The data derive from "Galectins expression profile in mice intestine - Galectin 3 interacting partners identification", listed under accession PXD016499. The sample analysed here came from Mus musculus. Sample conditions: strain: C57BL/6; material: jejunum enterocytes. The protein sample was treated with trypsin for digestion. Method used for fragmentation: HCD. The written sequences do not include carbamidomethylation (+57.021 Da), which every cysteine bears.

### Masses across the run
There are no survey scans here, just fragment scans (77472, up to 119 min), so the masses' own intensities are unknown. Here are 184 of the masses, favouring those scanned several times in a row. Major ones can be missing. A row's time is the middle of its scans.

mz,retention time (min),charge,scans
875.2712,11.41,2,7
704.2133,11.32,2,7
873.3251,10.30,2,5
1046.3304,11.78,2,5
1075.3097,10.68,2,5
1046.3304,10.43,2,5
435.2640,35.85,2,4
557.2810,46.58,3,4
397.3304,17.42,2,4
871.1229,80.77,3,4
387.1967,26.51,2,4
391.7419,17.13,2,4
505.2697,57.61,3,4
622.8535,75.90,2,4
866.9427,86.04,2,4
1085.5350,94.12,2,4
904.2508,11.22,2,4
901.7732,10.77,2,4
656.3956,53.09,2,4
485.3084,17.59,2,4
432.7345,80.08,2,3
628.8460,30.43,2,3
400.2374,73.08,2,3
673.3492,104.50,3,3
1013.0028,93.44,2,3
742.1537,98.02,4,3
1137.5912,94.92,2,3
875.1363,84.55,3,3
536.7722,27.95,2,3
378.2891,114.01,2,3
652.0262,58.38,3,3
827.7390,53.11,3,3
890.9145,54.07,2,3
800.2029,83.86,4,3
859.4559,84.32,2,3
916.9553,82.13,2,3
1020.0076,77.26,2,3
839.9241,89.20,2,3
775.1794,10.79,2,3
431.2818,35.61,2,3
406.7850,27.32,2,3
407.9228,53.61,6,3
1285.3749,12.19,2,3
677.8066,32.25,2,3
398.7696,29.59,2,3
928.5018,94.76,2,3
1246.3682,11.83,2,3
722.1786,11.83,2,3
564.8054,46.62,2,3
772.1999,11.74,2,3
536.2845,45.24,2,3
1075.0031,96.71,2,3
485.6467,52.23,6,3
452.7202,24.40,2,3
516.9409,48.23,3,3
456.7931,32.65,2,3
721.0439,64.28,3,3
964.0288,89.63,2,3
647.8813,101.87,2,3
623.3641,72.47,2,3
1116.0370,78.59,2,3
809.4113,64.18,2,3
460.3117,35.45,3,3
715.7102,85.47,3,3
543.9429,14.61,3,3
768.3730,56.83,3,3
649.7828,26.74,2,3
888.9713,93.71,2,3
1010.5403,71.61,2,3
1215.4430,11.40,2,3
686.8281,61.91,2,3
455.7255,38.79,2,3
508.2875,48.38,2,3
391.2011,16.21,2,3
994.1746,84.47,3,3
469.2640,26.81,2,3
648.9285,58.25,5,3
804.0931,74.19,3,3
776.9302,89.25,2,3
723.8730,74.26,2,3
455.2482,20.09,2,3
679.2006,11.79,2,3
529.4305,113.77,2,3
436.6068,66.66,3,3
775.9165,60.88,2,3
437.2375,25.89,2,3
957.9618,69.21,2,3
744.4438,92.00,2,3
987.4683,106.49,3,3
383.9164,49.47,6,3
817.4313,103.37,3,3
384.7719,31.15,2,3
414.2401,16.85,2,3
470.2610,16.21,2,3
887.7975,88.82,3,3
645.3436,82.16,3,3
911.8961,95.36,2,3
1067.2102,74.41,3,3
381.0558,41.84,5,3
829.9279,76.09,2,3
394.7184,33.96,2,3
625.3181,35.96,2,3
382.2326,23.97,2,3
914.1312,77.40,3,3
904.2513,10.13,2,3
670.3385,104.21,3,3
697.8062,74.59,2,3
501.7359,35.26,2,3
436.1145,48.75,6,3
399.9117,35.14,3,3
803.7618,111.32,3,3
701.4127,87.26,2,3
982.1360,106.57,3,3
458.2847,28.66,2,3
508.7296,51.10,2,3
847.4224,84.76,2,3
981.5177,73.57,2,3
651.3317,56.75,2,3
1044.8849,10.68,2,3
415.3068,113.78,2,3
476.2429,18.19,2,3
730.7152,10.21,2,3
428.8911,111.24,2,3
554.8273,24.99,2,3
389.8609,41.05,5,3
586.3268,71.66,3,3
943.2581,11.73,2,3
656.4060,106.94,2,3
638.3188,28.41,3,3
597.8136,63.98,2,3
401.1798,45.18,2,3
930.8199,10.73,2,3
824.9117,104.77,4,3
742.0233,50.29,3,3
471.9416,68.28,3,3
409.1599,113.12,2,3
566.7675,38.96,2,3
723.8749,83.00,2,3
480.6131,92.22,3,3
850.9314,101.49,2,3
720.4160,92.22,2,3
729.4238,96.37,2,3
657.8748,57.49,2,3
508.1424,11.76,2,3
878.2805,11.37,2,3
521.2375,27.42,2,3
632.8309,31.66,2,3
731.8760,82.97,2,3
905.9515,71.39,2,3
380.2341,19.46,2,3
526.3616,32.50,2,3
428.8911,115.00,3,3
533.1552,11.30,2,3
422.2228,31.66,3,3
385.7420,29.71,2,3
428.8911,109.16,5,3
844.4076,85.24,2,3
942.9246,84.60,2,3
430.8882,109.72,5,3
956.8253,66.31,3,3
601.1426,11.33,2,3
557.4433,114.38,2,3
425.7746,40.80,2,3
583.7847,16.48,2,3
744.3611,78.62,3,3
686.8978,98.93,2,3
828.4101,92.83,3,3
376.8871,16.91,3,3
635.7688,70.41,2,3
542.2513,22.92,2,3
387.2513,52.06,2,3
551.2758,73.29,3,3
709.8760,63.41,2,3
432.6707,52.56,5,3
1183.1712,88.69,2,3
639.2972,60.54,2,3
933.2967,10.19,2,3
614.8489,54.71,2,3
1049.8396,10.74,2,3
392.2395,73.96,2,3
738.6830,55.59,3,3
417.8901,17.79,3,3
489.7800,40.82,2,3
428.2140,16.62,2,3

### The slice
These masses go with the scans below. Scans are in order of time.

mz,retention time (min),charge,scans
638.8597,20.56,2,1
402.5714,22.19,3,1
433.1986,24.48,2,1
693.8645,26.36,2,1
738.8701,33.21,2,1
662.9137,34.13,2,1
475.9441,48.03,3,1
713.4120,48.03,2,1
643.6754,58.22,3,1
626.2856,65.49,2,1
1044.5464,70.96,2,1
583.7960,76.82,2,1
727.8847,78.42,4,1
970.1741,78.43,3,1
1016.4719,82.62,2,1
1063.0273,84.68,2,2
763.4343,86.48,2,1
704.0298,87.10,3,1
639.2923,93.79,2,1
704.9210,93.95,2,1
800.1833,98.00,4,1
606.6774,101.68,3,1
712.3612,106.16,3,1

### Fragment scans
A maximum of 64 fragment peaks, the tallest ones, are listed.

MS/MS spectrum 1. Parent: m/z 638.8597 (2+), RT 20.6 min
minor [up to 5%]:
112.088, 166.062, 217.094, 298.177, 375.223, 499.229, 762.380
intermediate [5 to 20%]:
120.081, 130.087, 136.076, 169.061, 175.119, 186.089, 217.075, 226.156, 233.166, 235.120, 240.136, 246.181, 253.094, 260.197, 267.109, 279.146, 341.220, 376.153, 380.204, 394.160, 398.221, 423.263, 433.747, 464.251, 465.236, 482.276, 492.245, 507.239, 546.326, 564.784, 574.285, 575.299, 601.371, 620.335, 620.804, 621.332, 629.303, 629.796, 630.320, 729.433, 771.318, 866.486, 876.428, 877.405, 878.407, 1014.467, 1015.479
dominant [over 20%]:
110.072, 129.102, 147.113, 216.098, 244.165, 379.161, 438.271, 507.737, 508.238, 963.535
Annotated peaks:
* 175.119 = y1+
* 601.371 = y5+
* 729.433 = y6+
* 866.486 = y7+
* 433.747 = y7++
* 963.535 = y8+
* 482.276 = y8++
* 546.326 = y9++
* 186.089 = b2+
* 876.428 = b8+
* 169.061 = b2-NH3+
* 110.072 = immonium H
* 112.088 = immonium R-NH3
Suggested sequence: GQKPHQAEILR
Estimated probability: 99%

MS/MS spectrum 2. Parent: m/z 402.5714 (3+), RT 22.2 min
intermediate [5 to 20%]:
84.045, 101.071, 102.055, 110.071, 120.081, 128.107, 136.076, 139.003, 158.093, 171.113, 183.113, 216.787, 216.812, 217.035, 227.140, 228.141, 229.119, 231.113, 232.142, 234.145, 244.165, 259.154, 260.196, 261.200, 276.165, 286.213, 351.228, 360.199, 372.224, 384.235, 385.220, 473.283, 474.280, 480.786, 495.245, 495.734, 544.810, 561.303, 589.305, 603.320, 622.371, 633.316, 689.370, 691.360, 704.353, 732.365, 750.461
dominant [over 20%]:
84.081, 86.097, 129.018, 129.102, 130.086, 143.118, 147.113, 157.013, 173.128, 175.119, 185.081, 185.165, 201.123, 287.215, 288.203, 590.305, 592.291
Annotated peaks:
* 147.113 = y1+
* 244.165 = y2+
* 372.224 = y4+
* 622.371 = y6+
* 750.461 = y7+
* 229.119 = b2+
* 129.102 = y1-H2O+
* 130.086 = y1-NH3+
* 227.140 = y2-NH3+
* 480.786 = y9-NH3++
* 544.810 = y10-H2O++
* 201.123 = a2+
* 84.045 = immonium E-H2O
* 84.081 = immonium K-NH3
* 86.097 = immonium L/I
* 101.071 = immonium Q
* 102.055 = immonium E
* 110.071 = immonium H
Suggested sequence: VEQVKIHAGPK
Estimated probability: 99%

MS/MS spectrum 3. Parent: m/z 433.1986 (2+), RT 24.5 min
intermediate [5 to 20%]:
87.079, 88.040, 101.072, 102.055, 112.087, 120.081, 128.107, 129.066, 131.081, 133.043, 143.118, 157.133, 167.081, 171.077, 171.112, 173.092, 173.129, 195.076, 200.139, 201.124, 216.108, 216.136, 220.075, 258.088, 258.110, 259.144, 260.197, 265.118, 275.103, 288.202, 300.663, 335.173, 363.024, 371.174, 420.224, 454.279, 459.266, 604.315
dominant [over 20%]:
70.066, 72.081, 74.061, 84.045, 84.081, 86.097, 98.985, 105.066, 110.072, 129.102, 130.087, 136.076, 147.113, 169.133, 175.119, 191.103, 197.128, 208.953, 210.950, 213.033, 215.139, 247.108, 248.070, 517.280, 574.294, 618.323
Annotated peaks:
* 147.113 = y1+
* 260.197 = y2+
* 420.224 = y3+
* 517.280 = y4+
* 259.144 = y4++
* 618.323 = y5+
* 248.070 = b2+
* 129.102 = y1-H2O+
* 130.087 = y1-NH3+
* 300.663 = y5-H2O++
* 220.075 = a2+
* 371.174 = int(PCL)
* 70.066 = immonium P
* 74.061 = immonium T
* 84.081 = immonium K-NH3
* 86.097 = immonium L/I
* 133.043 = immonium C(cam)
Suggested sequence: SCTPCLK
Estimated probability: 99%

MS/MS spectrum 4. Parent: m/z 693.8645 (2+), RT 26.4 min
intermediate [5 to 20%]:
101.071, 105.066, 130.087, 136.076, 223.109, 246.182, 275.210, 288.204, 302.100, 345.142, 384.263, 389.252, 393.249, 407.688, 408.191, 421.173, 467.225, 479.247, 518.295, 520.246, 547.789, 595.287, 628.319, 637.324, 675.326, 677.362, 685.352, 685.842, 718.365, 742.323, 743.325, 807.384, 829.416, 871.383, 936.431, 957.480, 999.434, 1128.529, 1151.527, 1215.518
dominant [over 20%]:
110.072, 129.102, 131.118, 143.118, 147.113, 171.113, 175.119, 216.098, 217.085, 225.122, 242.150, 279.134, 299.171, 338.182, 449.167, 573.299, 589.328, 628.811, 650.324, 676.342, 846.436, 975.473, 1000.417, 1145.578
Annotated peaks:
* 147.113 = y1+
* 275.210 = y2+
* 389.252 = y3+
* 518.295 = y4+
* 589.328 = y5+
* 718.365 = y6+
* 846.436 = y7+
* 975.473 = y8+
* 1145.578 = y10+
* 573.299 = y10++
* 637.324 = y11++
* 242.150 = b2+
* 299.171 = b3+
* 129.102 = y1-H2O+
* 130.087 = y1-NH3+
* 829.416 = y7-NH3+
* 628.319 = y11-H2O++
* 628.811 = y11-NH3++
* 225.122 = b2-NH3+
* 685.352 = parent-NH3++
* 101.071 = immonium Q
Suggested sequence: LQGLEQEAENKK
Estimated probability: 99%

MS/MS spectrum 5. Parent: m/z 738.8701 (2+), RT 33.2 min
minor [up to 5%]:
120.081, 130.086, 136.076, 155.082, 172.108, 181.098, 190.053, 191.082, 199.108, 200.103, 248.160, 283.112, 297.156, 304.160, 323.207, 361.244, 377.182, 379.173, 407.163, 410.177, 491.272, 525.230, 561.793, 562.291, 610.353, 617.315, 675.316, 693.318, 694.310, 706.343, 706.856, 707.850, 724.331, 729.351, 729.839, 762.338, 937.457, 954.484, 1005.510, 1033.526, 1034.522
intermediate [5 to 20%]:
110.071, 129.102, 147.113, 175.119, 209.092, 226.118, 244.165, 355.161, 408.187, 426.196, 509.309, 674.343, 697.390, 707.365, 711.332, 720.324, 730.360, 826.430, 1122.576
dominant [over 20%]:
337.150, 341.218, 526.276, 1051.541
Annotated peaks:
* 147.113 = y1+
* 244.165 = y2+
* 341.218 = y3+
* 509.309 = y5+
* 610.353 = y6+
* 697.390 = y7+
* 826.430 = y8+
* 954.484 = y9+
* 1051.541 = y10+
* 526.276 = y10++
* 1122.576 = y11+
* 561.793 = y11++
* 674.343 = y13++
* 355.161 = b3+
* 426.196 = b4+
* 129.102 = y1-H2O+
* 130.086 = y1-NH3+
* 323.207 = y3-H2O+
* 937.457 = y9-NH3+
* 1033.526 = y10-H2O+
* 1034.522 = y10-NH3+
* 617.315 = y12-NH3++
* 209.092 = b2-H2O+
* 337.150 = b3-H2O+
* 408.187 = b4-H2O+
* 762.338 = b7-H2O+
* 199.108 = a2+
* 730.360 = parent-NH3++
* 172.108 = int(QA-CO)
* 200.103 = int(QA)
* 226.118 = int(PQ)
* 297.156 = int(PQA)
* 562.291 = y11++ iso1
Suggested sequence: EPQAPQESTPAPPK
Estimated probability: 99%

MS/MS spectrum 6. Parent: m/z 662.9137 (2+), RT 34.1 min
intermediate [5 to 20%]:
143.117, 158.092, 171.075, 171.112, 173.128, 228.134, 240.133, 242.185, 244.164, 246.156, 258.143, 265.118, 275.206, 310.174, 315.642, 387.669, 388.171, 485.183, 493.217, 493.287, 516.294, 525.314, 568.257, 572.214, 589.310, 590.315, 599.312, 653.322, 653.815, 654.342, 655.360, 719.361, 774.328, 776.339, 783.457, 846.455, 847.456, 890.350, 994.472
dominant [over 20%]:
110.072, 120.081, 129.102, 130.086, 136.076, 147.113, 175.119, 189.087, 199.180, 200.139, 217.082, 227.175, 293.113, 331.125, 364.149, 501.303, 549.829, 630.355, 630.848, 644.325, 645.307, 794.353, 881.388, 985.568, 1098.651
Annotated peaks:
* 147.113 = y1+
* 275.206 = y2+
* 501.303 = y4+
* 985.568 = y9+
* 493.287 = y9++
* 1098.651 = y10+
* 549.829 = y10++
* 227.175 = b2+
* 129.102 = y1-H2O+
* 130.086 = y1-NH3+
* 199.180 = a2+
* 228.134 = int(LGG)
Suggested sequence: LILGGLEKPEKK
Estimated probability: 90%
Probably co-isolated: SENISPEEEYK/2 at m/z 662.80, with b2+ 217.082, y2+ 310.174, b3+ 331.125, y4+ 568.257, y6+ 794.353, y7+ 881.388, y8+ 994.472

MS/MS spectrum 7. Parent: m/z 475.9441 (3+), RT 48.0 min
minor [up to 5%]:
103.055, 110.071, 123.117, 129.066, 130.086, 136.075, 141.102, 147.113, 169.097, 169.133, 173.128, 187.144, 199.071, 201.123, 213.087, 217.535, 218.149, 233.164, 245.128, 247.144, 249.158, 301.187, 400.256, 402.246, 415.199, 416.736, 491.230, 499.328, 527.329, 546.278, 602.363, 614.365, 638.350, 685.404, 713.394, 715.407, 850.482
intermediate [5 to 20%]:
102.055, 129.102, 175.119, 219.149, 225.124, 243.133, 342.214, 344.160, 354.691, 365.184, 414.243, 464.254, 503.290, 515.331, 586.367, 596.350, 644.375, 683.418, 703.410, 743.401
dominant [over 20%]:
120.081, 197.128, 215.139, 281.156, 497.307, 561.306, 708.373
Annotated peaks:
* 175.119 = y1+
* 402.246 = y3+
* 515.331 = y4+
* 586.367 = y5+
* 683.418 = y6+
* 342.214 = y6++
* 414.243 = b4+
* 527.329 = b5+
* 614.365 = b6+
* 743.401 = b7+
* 596.350 = b6-H2O+
* 715.407 = a7+
* 102.055 = immonium E
Suggested sequence: RGSLLSEPAIQVR
Estimated probability: 90%
Probably co-isolated: VFTVNTLR/2 at m/z 475.28, with b2+ 247.144, y4+ 503.290, b5+ 561.306, y5+ 602.363, y6+ 703.410, y7+ 850.482

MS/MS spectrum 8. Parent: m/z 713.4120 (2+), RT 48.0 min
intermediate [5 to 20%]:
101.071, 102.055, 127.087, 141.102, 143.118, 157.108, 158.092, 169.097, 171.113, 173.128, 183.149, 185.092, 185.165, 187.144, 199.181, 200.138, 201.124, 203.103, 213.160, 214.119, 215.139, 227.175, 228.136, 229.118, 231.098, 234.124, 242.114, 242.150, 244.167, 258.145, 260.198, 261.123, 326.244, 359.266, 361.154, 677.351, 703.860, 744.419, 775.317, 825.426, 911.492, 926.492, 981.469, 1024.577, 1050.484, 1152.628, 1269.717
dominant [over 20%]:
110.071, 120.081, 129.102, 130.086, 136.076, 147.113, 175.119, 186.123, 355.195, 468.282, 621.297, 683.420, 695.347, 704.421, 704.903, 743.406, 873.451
Same neutral mass as scan 7, at another charge and at about the same time. Shared peaks include that scan's b7+, y1+ and y6+.
Annotated peaks:
* 175.119 = y1+
* 683.420 = y6+
* 1269.717 = y12+
* 743.406 = b7+
* 911.492 = b9+
* 1024.577 = b10+
* 1152.628 = b11+
* 157.108 = y1-H2O+
* 158.092 = y1-NH3+
* 704.903 = parent-NH3++
* 258.145 = int(GSL)
* 101.071 = immonium Q
* 102.055 = immonium E
Suggested sequence: RGSLLSEPAIQVR
Estimated probability: 99%

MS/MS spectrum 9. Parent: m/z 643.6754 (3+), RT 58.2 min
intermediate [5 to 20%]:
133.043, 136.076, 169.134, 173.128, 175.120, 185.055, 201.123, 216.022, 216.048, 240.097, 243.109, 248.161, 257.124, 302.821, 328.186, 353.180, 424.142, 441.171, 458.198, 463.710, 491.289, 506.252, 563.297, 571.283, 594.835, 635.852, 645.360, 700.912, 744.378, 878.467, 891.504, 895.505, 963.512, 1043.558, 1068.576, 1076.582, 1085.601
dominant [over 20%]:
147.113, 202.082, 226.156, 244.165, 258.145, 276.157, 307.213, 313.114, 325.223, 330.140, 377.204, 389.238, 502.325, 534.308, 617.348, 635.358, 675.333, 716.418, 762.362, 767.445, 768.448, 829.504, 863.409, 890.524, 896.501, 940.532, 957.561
Annotated peaks:
* 147.113 = y1+
* 248.161 = y2+
* 563.297 = y5+
* 890.524 = y8+
* 463.710 = b9++
Suggested sequence: KN(+0.98)GGLGHM(+15.99)NITLLSDITK
Estimated probability: 30%

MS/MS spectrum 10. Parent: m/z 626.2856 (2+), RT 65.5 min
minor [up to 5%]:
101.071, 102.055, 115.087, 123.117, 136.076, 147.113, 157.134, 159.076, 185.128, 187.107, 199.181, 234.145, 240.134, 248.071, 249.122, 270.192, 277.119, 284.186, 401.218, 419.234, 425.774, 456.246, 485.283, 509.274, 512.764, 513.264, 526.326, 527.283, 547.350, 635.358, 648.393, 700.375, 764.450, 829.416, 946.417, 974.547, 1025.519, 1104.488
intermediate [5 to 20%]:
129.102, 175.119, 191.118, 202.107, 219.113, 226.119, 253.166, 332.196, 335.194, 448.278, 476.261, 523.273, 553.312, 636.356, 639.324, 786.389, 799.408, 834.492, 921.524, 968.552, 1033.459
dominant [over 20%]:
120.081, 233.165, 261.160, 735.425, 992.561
Annotated peaks:
* 175.119 = y1+
* 419.234 = y3+
* 476.261 = y4+
* 639.324 = y5+
* 786.389 = y6+
* 946.417 = y7+
* 1033.459 = y8+
* 1104.488 = y9+
* 219.113 = b2+
* 191.118 = a2+
* 120.081 = immonium F
* 136.076 = immonium Y
Suggested sequence: FASCFYGPFR
Estimated probability: 99%
Probably co-isolated: FLASVSTVLTSK/2 at m/z 626.86, with y1+ 147.113, y2+ 234.145, b2+ 261.160, b3+ 332.196, y3+ 335.194, y4+ 448.278, y6+ 648.393, y7+ 735.425, y8+ 834.492, y9+ 921.524, y10+ 992.561

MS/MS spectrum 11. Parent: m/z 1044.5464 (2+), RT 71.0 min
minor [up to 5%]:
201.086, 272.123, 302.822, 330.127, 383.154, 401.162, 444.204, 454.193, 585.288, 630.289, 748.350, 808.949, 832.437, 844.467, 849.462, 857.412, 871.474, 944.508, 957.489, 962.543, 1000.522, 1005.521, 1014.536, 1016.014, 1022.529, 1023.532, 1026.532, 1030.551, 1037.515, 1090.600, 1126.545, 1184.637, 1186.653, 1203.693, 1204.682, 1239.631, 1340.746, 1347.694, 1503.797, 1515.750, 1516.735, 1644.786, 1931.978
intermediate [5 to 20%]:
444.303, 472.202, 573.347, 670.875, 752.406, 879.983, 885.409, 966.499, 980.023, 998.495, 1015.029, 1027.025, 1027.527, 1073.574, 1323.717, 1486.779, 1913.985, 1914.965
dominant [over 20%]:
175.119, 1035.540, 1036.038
Annotated peaks:
* 175.119 = y1+
* 444.303 = y3+
* 573.347 = y4+
* 849.462 = y6+
* 962.543 = y7+
* 1090.600 = y8+
* 1203.693 = y9+
* 1340.746 = y10+
* 670.875 = y10++
* 1503.797 = y11+
* 752.406 = y11++
* 808.949 = y12++
* 844.467 = y13++
* 879.983 = y14++
* 944.508 = y15++
* 980.023 = y16++
* 201.086 = b2+
* 330.127 = b3+
* 401.162 = b4+
* 472.202 = b5+
* 585.288 = b6+
* 748.350 = b7+
* 885.409 = b8+
* 998.495 = b9+
* 1126.545 = b10+
* 1239.631 = b11+
* 1515.750 = b13+
* 1644.786 = b14+
* 1913.985 = b16+
* 957.489 = b16++
* 832.437 = y6-NH3+
* 1073.574 = y8-NH3+
* 1186.653 = y9-NH3+
* 1323.717 = y10-NH3+
* 1486.779 = y11-NH3+
* 871.474 = y14-NH3++
* 383.154 = b4-H2O+
* 454.193 = b5-H2O+
* 857.412 = a8+
* 1035.540 = parent-H2O++
* 1036.038 = parent-NH3++
* 272.123 = int(AEA)
Suggested sequence: EAEAAIYHLQLFEELRR
Estimated probability: 99%

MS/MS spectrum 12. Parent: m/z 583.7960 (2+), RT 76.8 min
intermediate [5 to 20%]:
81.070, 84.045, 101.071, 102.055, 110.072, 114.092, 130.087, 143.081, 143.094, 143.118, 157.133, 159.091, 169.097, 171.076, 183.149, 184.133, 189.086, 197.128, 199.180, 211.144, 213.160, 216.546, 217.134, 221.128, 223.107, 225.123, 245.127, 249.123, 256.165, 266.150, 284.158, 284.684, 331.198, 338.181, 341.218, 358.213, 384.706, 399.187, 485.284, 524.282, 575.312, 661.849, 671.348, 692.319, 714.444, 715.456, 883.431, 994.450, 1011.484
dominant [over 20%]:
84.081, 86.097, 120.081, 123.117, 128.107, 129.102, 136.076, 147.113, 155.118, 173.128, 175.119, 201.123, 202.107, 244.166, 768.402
Annotated peaks:
* 175.119 = y1+
* 338.181 = y2+
* 524.282 = y4+
* 671.348 = y5+
* 768.402 = y6+
* 384.706 = y6++
* 883.431 = y7+
* 1011.484 = y8+
* 284.158 = b2+
* 399.187 = b3+
* 994.450 = y8-NH3+
* 266.150 = b2-H2O+
* 128.107 = a1+
* 256.165 = a2+
* 217.134 = int(PF-CO)
* 245.127 = int(PF)
* 84.045 = immonium Q-NH3
* 86.097 = immonium L/I
* 101.071 = immonium Q
* 120.081 = immonium F
* 136.076 = immonium Y
Suggested sequence: (+42.01)-LQDPFSVYR
Estimated probability: 85%

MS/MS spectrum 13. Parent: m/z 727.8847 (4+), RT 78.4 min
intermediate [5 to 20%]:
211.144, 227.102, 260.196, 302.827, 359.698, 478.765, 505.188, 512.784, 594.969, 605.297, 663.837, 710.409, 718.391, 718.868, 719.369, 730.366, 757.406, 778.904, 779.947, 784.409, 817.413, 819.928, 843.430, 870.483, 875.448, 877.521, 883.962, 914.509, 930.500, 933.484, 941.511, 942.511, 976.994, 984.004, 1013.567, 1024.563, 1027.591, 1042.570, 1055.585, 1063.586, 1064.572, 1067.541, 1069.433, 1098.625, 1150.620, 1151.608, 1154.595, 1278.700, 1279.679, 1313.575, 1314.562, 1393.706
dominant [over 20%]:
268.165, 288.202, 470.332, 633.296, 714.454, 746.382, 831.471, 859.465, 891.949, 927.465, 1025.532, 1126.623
Annotated peaks:
* 260.196 = y2+
* 470.332 = y4+
* 714.454 = y6+
* 877.521 = y7+
* 1063.586 = y9+
* 1150.620 = y10+
* 1278.700 = y11+
* 778.904 = y13++
* 843.430 = y14++
* 891.949 = y15++
* 594.969 = y15+++
* 927.465 = y16++
* 976.994 = y17++
* 1025.532 = y18++
* 633.296 = b5+
* 746.382 = b6+
* 859.465 = b7+
* 478.765 = b8++
* 1055.585 = b9+
* 1126.623 = b10+
* 718.391 = a6+
* 831.471 = a7+
* 1027.591 = a9+
* 1098.625 = a10+
* 211.144 = int(IP)
* 227.102 = int(PE)
* 268.165 = int(PVA)
Suggested sequence: FAREEIIPVAPEYDKSGEYPFPLIK
Estimated probability: 99%
Probably co-isolated: LGKEETVLATVQALQTASHLSQQADLR/4 at m/z 727.64, with y2+ 288.202, b7+ 757.406, y7+ 817.413, y8+ 930.500, b10+ 1042.570, y10+ 1154.595

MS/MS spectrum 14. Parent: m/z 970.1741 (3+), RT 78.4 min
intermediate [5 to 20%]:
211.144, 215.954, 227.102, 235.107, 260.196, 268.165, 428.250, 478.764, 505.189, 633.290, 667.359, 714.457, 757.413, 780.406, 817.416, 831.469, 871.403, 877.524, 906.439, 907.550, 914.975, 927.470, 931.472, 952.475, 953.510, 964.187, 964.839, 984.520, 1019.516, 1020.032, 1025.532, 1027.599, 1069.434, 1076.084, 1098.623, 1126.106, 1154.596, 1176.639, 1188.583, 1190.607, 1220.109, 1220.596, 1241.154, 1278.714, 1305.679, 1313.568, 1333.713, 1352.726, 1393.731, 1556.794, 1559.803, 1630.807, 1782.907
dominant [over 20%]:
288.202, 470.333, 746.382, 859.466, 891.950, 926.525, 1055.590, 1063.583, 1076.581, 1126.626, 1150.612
Same neutral mass as scan 13, in a different charge state and at about the same time. Recurring here: scan 13's y6+, y7+, y9+, y10+, y11+, y15++, y16++ and y18++.
Annotated peaks:
* 260.196 = y2+
* 470.333 = y4+
* 714.457 = y6+
* 877.524 = y7+
* 1063.583 = y9+
* 1150.612 = y10+
* 1278.714 = y11+
* 1393.731 = y12+
* 1556.794 = y13+
* 1782.907 = y15+
* 891.950 = y15++
* 927.470 = y16++
* 1025.532 = y18++
* 633.290 = b5+
* 746.382 = b6+
* 859.466 = b7+
* 478.764 = b8++
* 1055.590 = b9+
* 1126.626 = b10+
* 1352.726 = b12+
* 1630.807 = b14+
* 1220.109 = b21++
* 831.469 = a7+
* 1027.599 = a9+
* 964.187 = parent-H2O+++
* 211.144 = int(IP)
* 227.102 = int(PE)
* 268.165 = int(PVA)
* 505.189 = int(PEYD)
Suggested sequence: FAREEIIPVAPEYDKSGEYPFPLIK
Estimated probability: 99%
Probably co-isolated: LGKEETVLATVQALQTASHLSQQADLR/3 at m/z 969.86, with y2+ 288.202, b4+ 428.250, b7+ 757.413, y7+ 817.416, y10+ 1154.596

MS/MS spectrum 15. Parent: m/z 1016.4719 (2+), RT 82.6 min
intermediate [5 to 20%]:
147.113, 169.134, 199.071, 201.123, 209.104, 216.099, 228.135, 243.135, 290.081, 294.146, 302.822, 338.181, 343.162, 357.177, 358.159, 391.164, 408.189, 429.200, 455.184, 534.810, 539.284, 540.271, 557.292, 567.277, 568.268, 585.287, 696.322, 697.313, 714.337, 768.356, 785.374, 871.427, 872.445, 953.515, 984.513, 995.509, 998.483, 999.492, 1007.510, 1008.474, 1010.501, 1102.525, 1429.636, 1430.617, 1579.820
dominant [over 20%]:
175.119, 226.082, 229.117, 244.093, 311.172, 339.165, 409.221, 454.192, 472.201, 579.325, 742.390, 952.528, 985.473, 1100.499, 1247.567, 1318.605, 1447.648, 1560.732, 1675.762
Annotated peaks:
* 175.119 = y1+
* 338.181 = y2+
* 409.221 = y3+
* 579.325 = y5+
* 742.390 = y6+
* 871.427 = y7+
* 985.473 = y8+
* 1100.499 = y9+
* 1247.567 = y10+
* 1318.605 = y11+
* 1447.648 = y12+
* 1560.732 = y13+
* 1675.762 = y14+
* 244.093 = b2+
* 357.177 = b3+
* 472.201 = b4+
* 585.287 = b5+
* 714.337 = b6+
* 785.374 = b7+
* 1429.636 = y12-H2O+
* 1430.617 = y12-NH3+
* 226.082 = b2-H2O+
* 339.165 = b3-H2O+
* 454.192 = b4-H2O+
* 567.277 = b5-H2O+
* 696.322 = b6-H2O+
* 216.099 = a2+
* 557.292 = a5+
* 201.123 = int(ID-CO)
* 228.135 = int(NI)
* 229.117 = int(ID)
* 243.135 = int(IE)
* 343.162 = int(NID)
* 358.159 = int(DIE)
* 429.200 = int(DIEA)
Suggested sequence: ENIDIEAFDNEYGLAYR
Estimated probability: 99%

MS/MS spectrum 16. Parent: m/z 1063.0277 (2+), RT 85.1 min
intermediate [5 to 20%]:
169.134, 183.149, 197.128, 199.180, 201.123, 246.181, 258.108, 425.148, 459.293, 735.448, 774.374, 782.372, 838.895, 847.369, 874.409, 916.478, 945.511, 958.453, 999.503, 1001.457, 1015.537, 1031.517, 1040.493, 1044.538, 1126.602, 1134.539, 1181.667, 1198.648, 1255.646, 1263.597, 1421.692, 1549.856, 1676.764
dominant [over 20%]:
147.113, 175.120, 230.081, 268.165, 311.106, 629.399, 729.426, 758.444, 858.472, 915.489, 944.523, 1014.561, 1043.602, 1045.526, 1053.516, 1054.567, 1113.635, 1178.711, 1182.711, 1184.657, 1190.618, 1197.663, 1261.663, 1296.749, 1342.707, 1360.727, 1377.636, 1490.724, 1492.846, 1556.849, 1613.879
Annotated peaks:
* 147.113 = y1+
* 246.181 = y2+
* 459.293 = y4+
* 629.399 = y6+
* 758.444 = y7+
* 944.523 = y8+
* 1190.618 = y10+
* 1261.663 = y11+
* 1360.727 = y12+
* 1556.849 = y14+
* 1613.879 = y15+
* 311.106 = b2+
* 425.148 = b3+
* 1197.663 = y11-CH4SO+
* 1342.707 = y12-H2O+
* 1492.846 = y14-CH4SO+
* 847.369 = b8-NH3+
Suggested sequence: YM(+15.99)NSGPVVAM(+15.99)VWEGLNVVK
Estimated probability: 99%
Probably co-isolated: ILTVEDHYYEGGIGEAVSAAVVGEPGVTVTR/3 at m/z 1063.54, with y1+ 175.120, y7+ 729.426, y8+ 858.472, y9+ 915.489, y10+ 1014.561, b9+ 1134.539, y12+ 1184.657, b10+ 1263.597, b12+ 1377.636, b13+ 1490.724

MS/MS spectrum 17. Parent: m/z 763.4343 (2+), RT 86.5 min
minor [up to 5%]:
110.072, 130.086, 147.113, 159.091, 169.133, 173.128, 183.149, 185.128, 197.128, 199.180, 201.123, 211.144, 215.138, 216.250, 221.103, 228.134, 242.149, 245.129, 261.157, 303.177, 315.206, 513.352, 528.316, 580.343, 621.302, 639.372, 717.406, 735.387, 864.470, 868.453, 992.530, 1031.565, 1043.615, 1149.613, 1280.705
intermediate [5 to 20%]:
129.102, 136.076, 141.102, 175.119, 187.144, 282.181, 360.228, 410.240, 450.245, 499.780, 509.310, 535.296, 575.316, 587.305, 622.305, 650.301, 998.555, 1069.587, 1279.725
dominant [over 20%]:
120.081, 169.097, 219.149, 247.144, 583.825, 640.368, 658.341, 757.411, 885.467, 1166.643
Annotated peaks:
* 175.119 = y1+
* 303.177 = y2+
* 450.245 = y3+
* 587.305 = y4+
* 658.341 = y5+
* 757.411 = y6+
* 885.467 = y7+
* 998.555 = y8+
* 499.780 = y8++
* 1069.587 = y9+
* 535.296 = y9++
* 1166.643 = y10+
* 583.825 = y10++
* 1279.725 = y11+
* 640.368 = y11++
* 247.144 = b2+
* 360.228 = b3+
* 528.316 = b5+
* 1149.613 = y10-NH3+
* 575.316 = y10-NH3++
* 219.149 = a2+
* 141.102 = int(PA-CO)
* 169.097 = int(PA)
* 183.149 = int(IP-CO)
* 185.128 = int(AL)
* 211.144 = int(IP)
* 228.134 = int(QV)
* 242.149 = int(LQ)
* 282.181 = int(IPA)
* 410.240 = int(PALQ)
* 509.310 = int(PALQV)
* 580.343 = int(PALQVA)
* 110.072 = immonium H
* 120.081 = immonium F
Suggested sequence: FVIPALQVAHFQR
Estimated probability: 99%

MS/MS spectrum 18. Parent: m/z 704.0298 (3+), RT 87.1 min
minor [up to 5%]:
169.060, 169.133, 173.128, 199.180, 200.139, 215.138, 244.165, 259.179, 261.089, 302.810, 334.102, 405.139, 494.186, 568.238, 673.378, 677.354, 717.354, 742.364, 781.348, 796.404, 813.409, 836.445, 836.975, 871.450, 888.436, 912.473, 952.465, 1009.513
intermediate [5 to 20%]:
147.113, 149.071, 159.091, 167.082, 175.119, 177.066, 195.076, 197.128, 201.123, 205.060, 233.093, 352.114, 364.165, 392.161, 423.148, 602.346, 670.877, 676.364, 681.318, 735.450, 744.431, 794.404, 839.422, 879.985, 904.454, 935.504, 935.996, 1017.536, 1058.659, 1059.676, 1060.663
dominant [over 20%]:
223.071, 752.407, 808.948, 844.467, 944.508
Against scan 11, this peptide measures about 21.99 Da heavier. Recurring here: that scan's y1+, y10++, y11++, y12++, y13++, y14++ and y15++. Moved by the same mass: scan 11's b2+ to 223.071, b3+ to 352.114, b4+ to 423.148, b5+ to 494.186.
Annotated peaks:
* 175.119 = y1+
* 602.346 = y9++
* 670.877 = y10++
* 752.407 = y11++
* 808.948 = y12++
* 844.467 = y13++
* 879.985 = y14++
* 944.508 = y15++
* 223.071 = b2+
* 352.114 = b3+
* 423.148 = b4+
* 494.186 = b5+
* 935.504 = y15-H2O++
* 935.996 = y15-NH3++
* 205.060 = b2-H2O+
* 334.102 = b3-H2O+
* 405.139 = b4-H2O+
* 195.076 = a2+
Suggested sequence: EAEAAIYHLQLFEELRR, carrying a sodium ion in place of a proton (+21.982 Da) at an undetermined site
Estimated probability: 90%

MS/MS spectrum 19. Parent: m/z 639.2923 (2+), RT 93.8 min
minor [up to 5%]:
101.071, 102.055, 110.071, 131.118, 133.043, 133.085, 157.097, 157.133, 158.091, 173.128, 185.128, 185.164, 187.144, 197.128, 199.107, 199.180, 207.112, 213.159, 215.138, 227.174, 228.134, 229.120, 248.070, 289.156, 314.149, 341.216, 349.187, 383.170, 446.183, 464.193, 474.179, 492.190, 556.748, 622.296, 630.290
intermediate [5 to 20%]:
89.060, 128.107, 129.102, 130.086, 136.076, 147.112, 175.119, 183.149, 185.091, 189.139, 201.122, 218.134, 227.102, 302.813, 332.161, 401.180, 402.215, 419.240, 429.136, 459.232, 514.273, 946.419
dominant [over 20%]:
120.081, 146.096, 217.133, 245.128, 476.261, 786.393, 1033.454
Against scan 10, the neutral mass is about 26.01 Da heavier. Recurring here: that scan's y1+, y3+, y4+, y6+, y7+ and y8+. Shifted by that mass: that scan's b2+ to 245.128.
Annotated peaks:
* 175.119 = y1+
* 419.240 = y3+
* 476.261 = y4+
* 786.393 = y6+
* 946.419 = y7+
* 1033.454 = y8+
* 245.128 = b2+
* 332.161 = b3+
* 492.190 = b4+
* 158.091 = y1-NH3+
* 402.215 = y3-NH3+
* 459.232 = y4-NH3+
* 622.296 = y5-NH3+
* 314.149 = b3-H2O+
* 474.179 = b4-H2O+
* 146.096 = a1+
* 217.133 = a2+
* 464.193 = a4+
* 630.290 = parent-H2O++
* 248.070 = int(SC)
* 120.081 = immonium F
* 133.043 = immonium C(cam)
* 136.076 = immonium Y
Suggested sequence: (+26.02)-FASCFYGPFR
Estimated probability: 85%

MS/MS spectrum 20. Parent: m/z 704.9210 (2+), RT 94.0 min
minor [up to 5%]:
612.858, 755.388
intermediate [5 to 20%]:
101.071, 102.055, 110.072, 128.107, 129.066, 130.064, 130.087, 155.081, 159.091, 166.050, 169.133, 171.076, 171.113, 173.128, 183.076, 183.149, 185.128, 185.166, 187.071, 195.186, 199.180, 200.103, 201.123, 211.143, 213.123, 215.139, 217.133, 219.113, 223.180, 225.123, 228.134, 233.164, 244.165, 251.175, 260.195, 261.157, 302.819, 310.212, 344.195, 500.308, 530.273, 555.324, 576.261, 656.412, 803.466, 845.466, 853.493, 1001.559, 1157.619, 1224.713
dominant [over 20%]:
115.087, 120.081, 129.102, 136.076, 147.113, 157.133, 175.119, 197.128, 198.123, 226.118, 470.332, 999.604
Annotated peaks:
* 147.113 = y1+
* 260.195 = y2+
* 470.332 = y4+
* 656.412 = y5+
* 999.604 = y8+
* 500.308 = y8++
* 1224.713 = y10+
* 612.858 = y10++
* 185.128 = b2+
* 129.102 = y1-H2O+
* 130.087 = y1-NH3+
* 157.133 = a2+
* 344.195 = int(PVF)
* 530.273 = int(PVFW)
* 755.388 = int(PQPVFW)
* 101.071 = immonium Q
* 120.081 = immonium F
* 159.091 = immonium W
Suggested sequence: ALPQPVFWPLLK
Estimated probability: 99%

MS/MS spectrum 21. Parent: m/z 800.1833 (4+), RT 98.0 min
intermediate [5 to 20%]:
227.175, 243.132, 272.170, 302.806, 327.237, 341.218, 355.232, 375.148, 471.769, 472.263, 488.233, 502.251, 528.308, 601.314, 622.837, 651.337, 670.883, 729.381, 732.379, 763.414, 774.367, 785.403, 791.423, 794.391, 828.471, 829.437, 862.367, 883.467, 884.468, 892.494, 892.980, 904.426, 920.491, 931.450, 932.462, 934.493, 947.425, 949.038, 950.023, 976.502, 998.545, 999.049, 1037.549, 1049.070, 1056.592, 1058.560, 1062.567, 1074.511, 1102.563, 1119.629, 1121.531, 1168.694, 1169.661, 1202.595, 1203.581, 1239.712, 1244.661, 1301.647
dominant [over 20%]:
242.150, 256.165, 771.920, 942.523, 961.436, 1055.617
Annotated peaks:
* 272.170 = y2+
* 732.379 = y6+
* 942.523 = y8+
* 471.769 = y8++
* 1055.617 = y9+
* 528.308 = y9++
* 1168.694 = y10+
* 1239.712 = y11+
* 670.883 = y12++
* 771.920 = y14++
* 828.471 = y15++
* 892.494 = y16++
* 949.038 = y17++
* 256.165 = b3+
* 355.232 = b4+
* 862.367 = b8+
* 961.436 = b9+
* 1074.511 = b10+
* 1202.595 = b11+
* 1301.647 = b12+
* 763.414 = y14-NH3++
* 327.237 = a4+
* 227.175 = int(II)
* 242.150 = int(LQ)
* 341.218 = int(VLQ)
* 375.148 = int(SDTA)
Suggested sequence: ALAVMSCEVLQVLQLSDTAIIPISHHVPR
Estimated probability: 99%

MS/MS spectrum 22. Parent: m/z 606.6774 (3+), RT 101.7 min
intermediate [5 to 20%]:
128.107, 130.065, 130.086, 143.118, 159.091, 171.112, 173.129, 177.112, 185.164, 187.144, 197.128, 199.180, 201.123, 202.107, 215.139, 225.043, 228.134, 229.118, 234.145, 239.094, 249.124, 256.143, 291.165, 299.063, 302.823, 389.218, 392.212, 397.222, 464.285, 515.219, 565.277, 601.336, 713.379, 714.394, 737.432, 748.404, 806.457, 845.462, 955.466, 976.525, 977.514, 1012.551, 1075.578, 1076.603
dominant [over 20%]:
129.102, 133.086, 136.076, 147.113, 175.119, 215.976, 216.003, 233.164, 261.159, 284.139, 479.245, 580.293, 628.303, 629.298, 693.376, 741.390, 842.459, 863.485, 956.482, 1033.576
Annotated peaks:
* 147.113 = y1+
* 234.145 = y2+
* 291.165 = y3+
* 392.212 = y4+
* 479.245 = y5+
* 580.293 = y6+
* 693.376 = y7+
* 806.457 = y8+
* 863.485 = y9+
* 1033.576 = y11+
* 261.159 = b2+
* 389.218 = b3+
* 842.459 = b7+
* 1012.551 = b9+
* 129.102 = y1-H2O+
* 130.086 = y1-NH3+
* 845.462 = y9-H2O+
* 233.164 = a2+
* 143.118 = int(LG-CO)
* 171.112 = int(LG)
* 187.144 = int(LT-CO)
* 197.128 = int(LT-H2O)
* 215.139 = int(LT)
* 228.134 = int(GLG)
* 256.143 = int(PW-CO)
* 284.139 = int(PW)
* 397.222 = int(PWL)
* 159.091 = immonium W
Suggested sequence: FLQPWLGLGLLTSTGSK
Estimated probability: 99%

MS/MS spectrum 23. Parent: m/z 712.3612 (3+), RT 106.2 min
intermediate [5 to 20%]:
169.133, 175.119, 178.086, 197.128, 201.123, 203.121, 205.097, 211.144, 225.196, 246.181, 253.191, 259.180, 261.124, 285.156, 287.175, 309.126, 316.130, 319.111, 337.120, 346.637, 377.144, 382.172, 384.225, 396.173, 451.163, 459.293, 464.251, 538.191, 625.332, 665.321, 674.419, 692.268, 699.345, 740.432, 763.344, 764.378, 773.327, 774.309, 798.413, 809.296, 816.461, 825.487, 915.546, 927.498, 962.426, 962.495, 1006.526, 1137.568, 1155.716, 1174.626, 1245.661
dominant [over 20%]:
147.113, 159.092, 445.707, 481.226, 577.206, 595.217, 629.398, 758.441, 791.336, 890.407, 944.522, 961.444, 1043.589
Relative to scan 16, this peptide measures about 10.02 Da heavier. Recurring here: that scan's y1+, y2+, y4+, y6+, y7+ and y8+.
Annotated peaks:
* 147.113 = y1+
* 246.181 = y2+
* 459.293 = y4+
* 629.398 = y6+
* 758.441 = y7+
* 944.522 = y8+
* 1043.589 = y9+
* 1174.626 = y10+
* 1245.661 = y11+
* 337.120 = b2+
* 451.163 = b3+
* 538.191 = b4+
* 595.217 = b5+
* 692.268 = b6+
* 791.336 = b7+
* 890.407 = b8+
* 961.444 = b9+
* 740.432 = y7-H2O+
* 927.498 = y8-NH3+
* 464.251 = y8-NH3++
* 319.111 = b2-H2O+
* 577.206 = b5-H2O+
* 773.327 = b7-H2O+
* 774.309 = b7-NH3+
* 309.126 = a2+
* 763.344 = a7+
* 169.133 = int(PV-CO)
* 197.128 = int(PV)
* 285.156 = int(GLN)
* 316.130 = int(WE)
* 384.225 = int(GLNV)
* 159.092 = immonium W
Suggested sequence: (+26.02)-YM(+15.99)NSGPVVAMVWEGLNVVK
Estimated probability: 80%

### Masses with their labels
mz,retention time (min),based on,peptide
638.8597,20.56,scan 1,GQKPHQAEILR
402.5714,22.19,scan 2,VEQVKIHAGPK
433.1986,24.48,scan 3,SCTPCLK
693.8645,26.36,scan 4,LQGLEQEAENKK
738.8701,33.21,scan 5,EPQAPQESTPAPPK
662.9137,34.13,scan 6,LILGGLEKPEKK
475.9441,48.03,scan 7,RGSLLSEPAIQVR
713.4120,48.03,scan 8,RGSLLSEPAIQVR
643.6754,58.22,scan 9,KN(+0.98)GGLGHM(+15.99)NITLLSDITK (only a guess)
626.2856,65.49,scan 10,FASCFYGPFR
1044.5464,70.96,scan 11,EAEAAIYHLQLFEELRR
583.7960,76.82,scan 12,(+42.01)-LQDPFSVYR
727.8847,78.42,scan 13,FAREEIIPVAPEYDKSGEYPFPLIK
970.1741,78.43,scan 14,FAREEIIPVAPEYDKSGEYPFPLIK
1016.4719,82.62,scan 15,ENIDIEAFDNEYGLAYR
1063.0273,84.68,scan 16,YM(+15.99)NSGPVVAM(+15.99)VWEGLNVVK
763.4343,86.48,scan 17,FVIPALQVAHFQR
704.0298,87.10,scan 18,"EAEAAIYHLQLFEELRR plus a sodium ion in place of a proton (+21.982 Da), site not determined"
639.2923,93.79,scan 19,(+26.02)-FASCFYGPFR
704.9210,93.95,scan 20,ALPQPVFWPLLK
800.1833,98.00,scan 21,ALAVMSCEVLQVLQLSDTAIIPISHHVPR
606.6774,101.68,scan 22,FLQPWLGLGLLTSTGSK
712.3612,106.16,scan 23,(+26.02)-YM(+15.99)NSGPVVAMVWEGLNVVK (uncertain)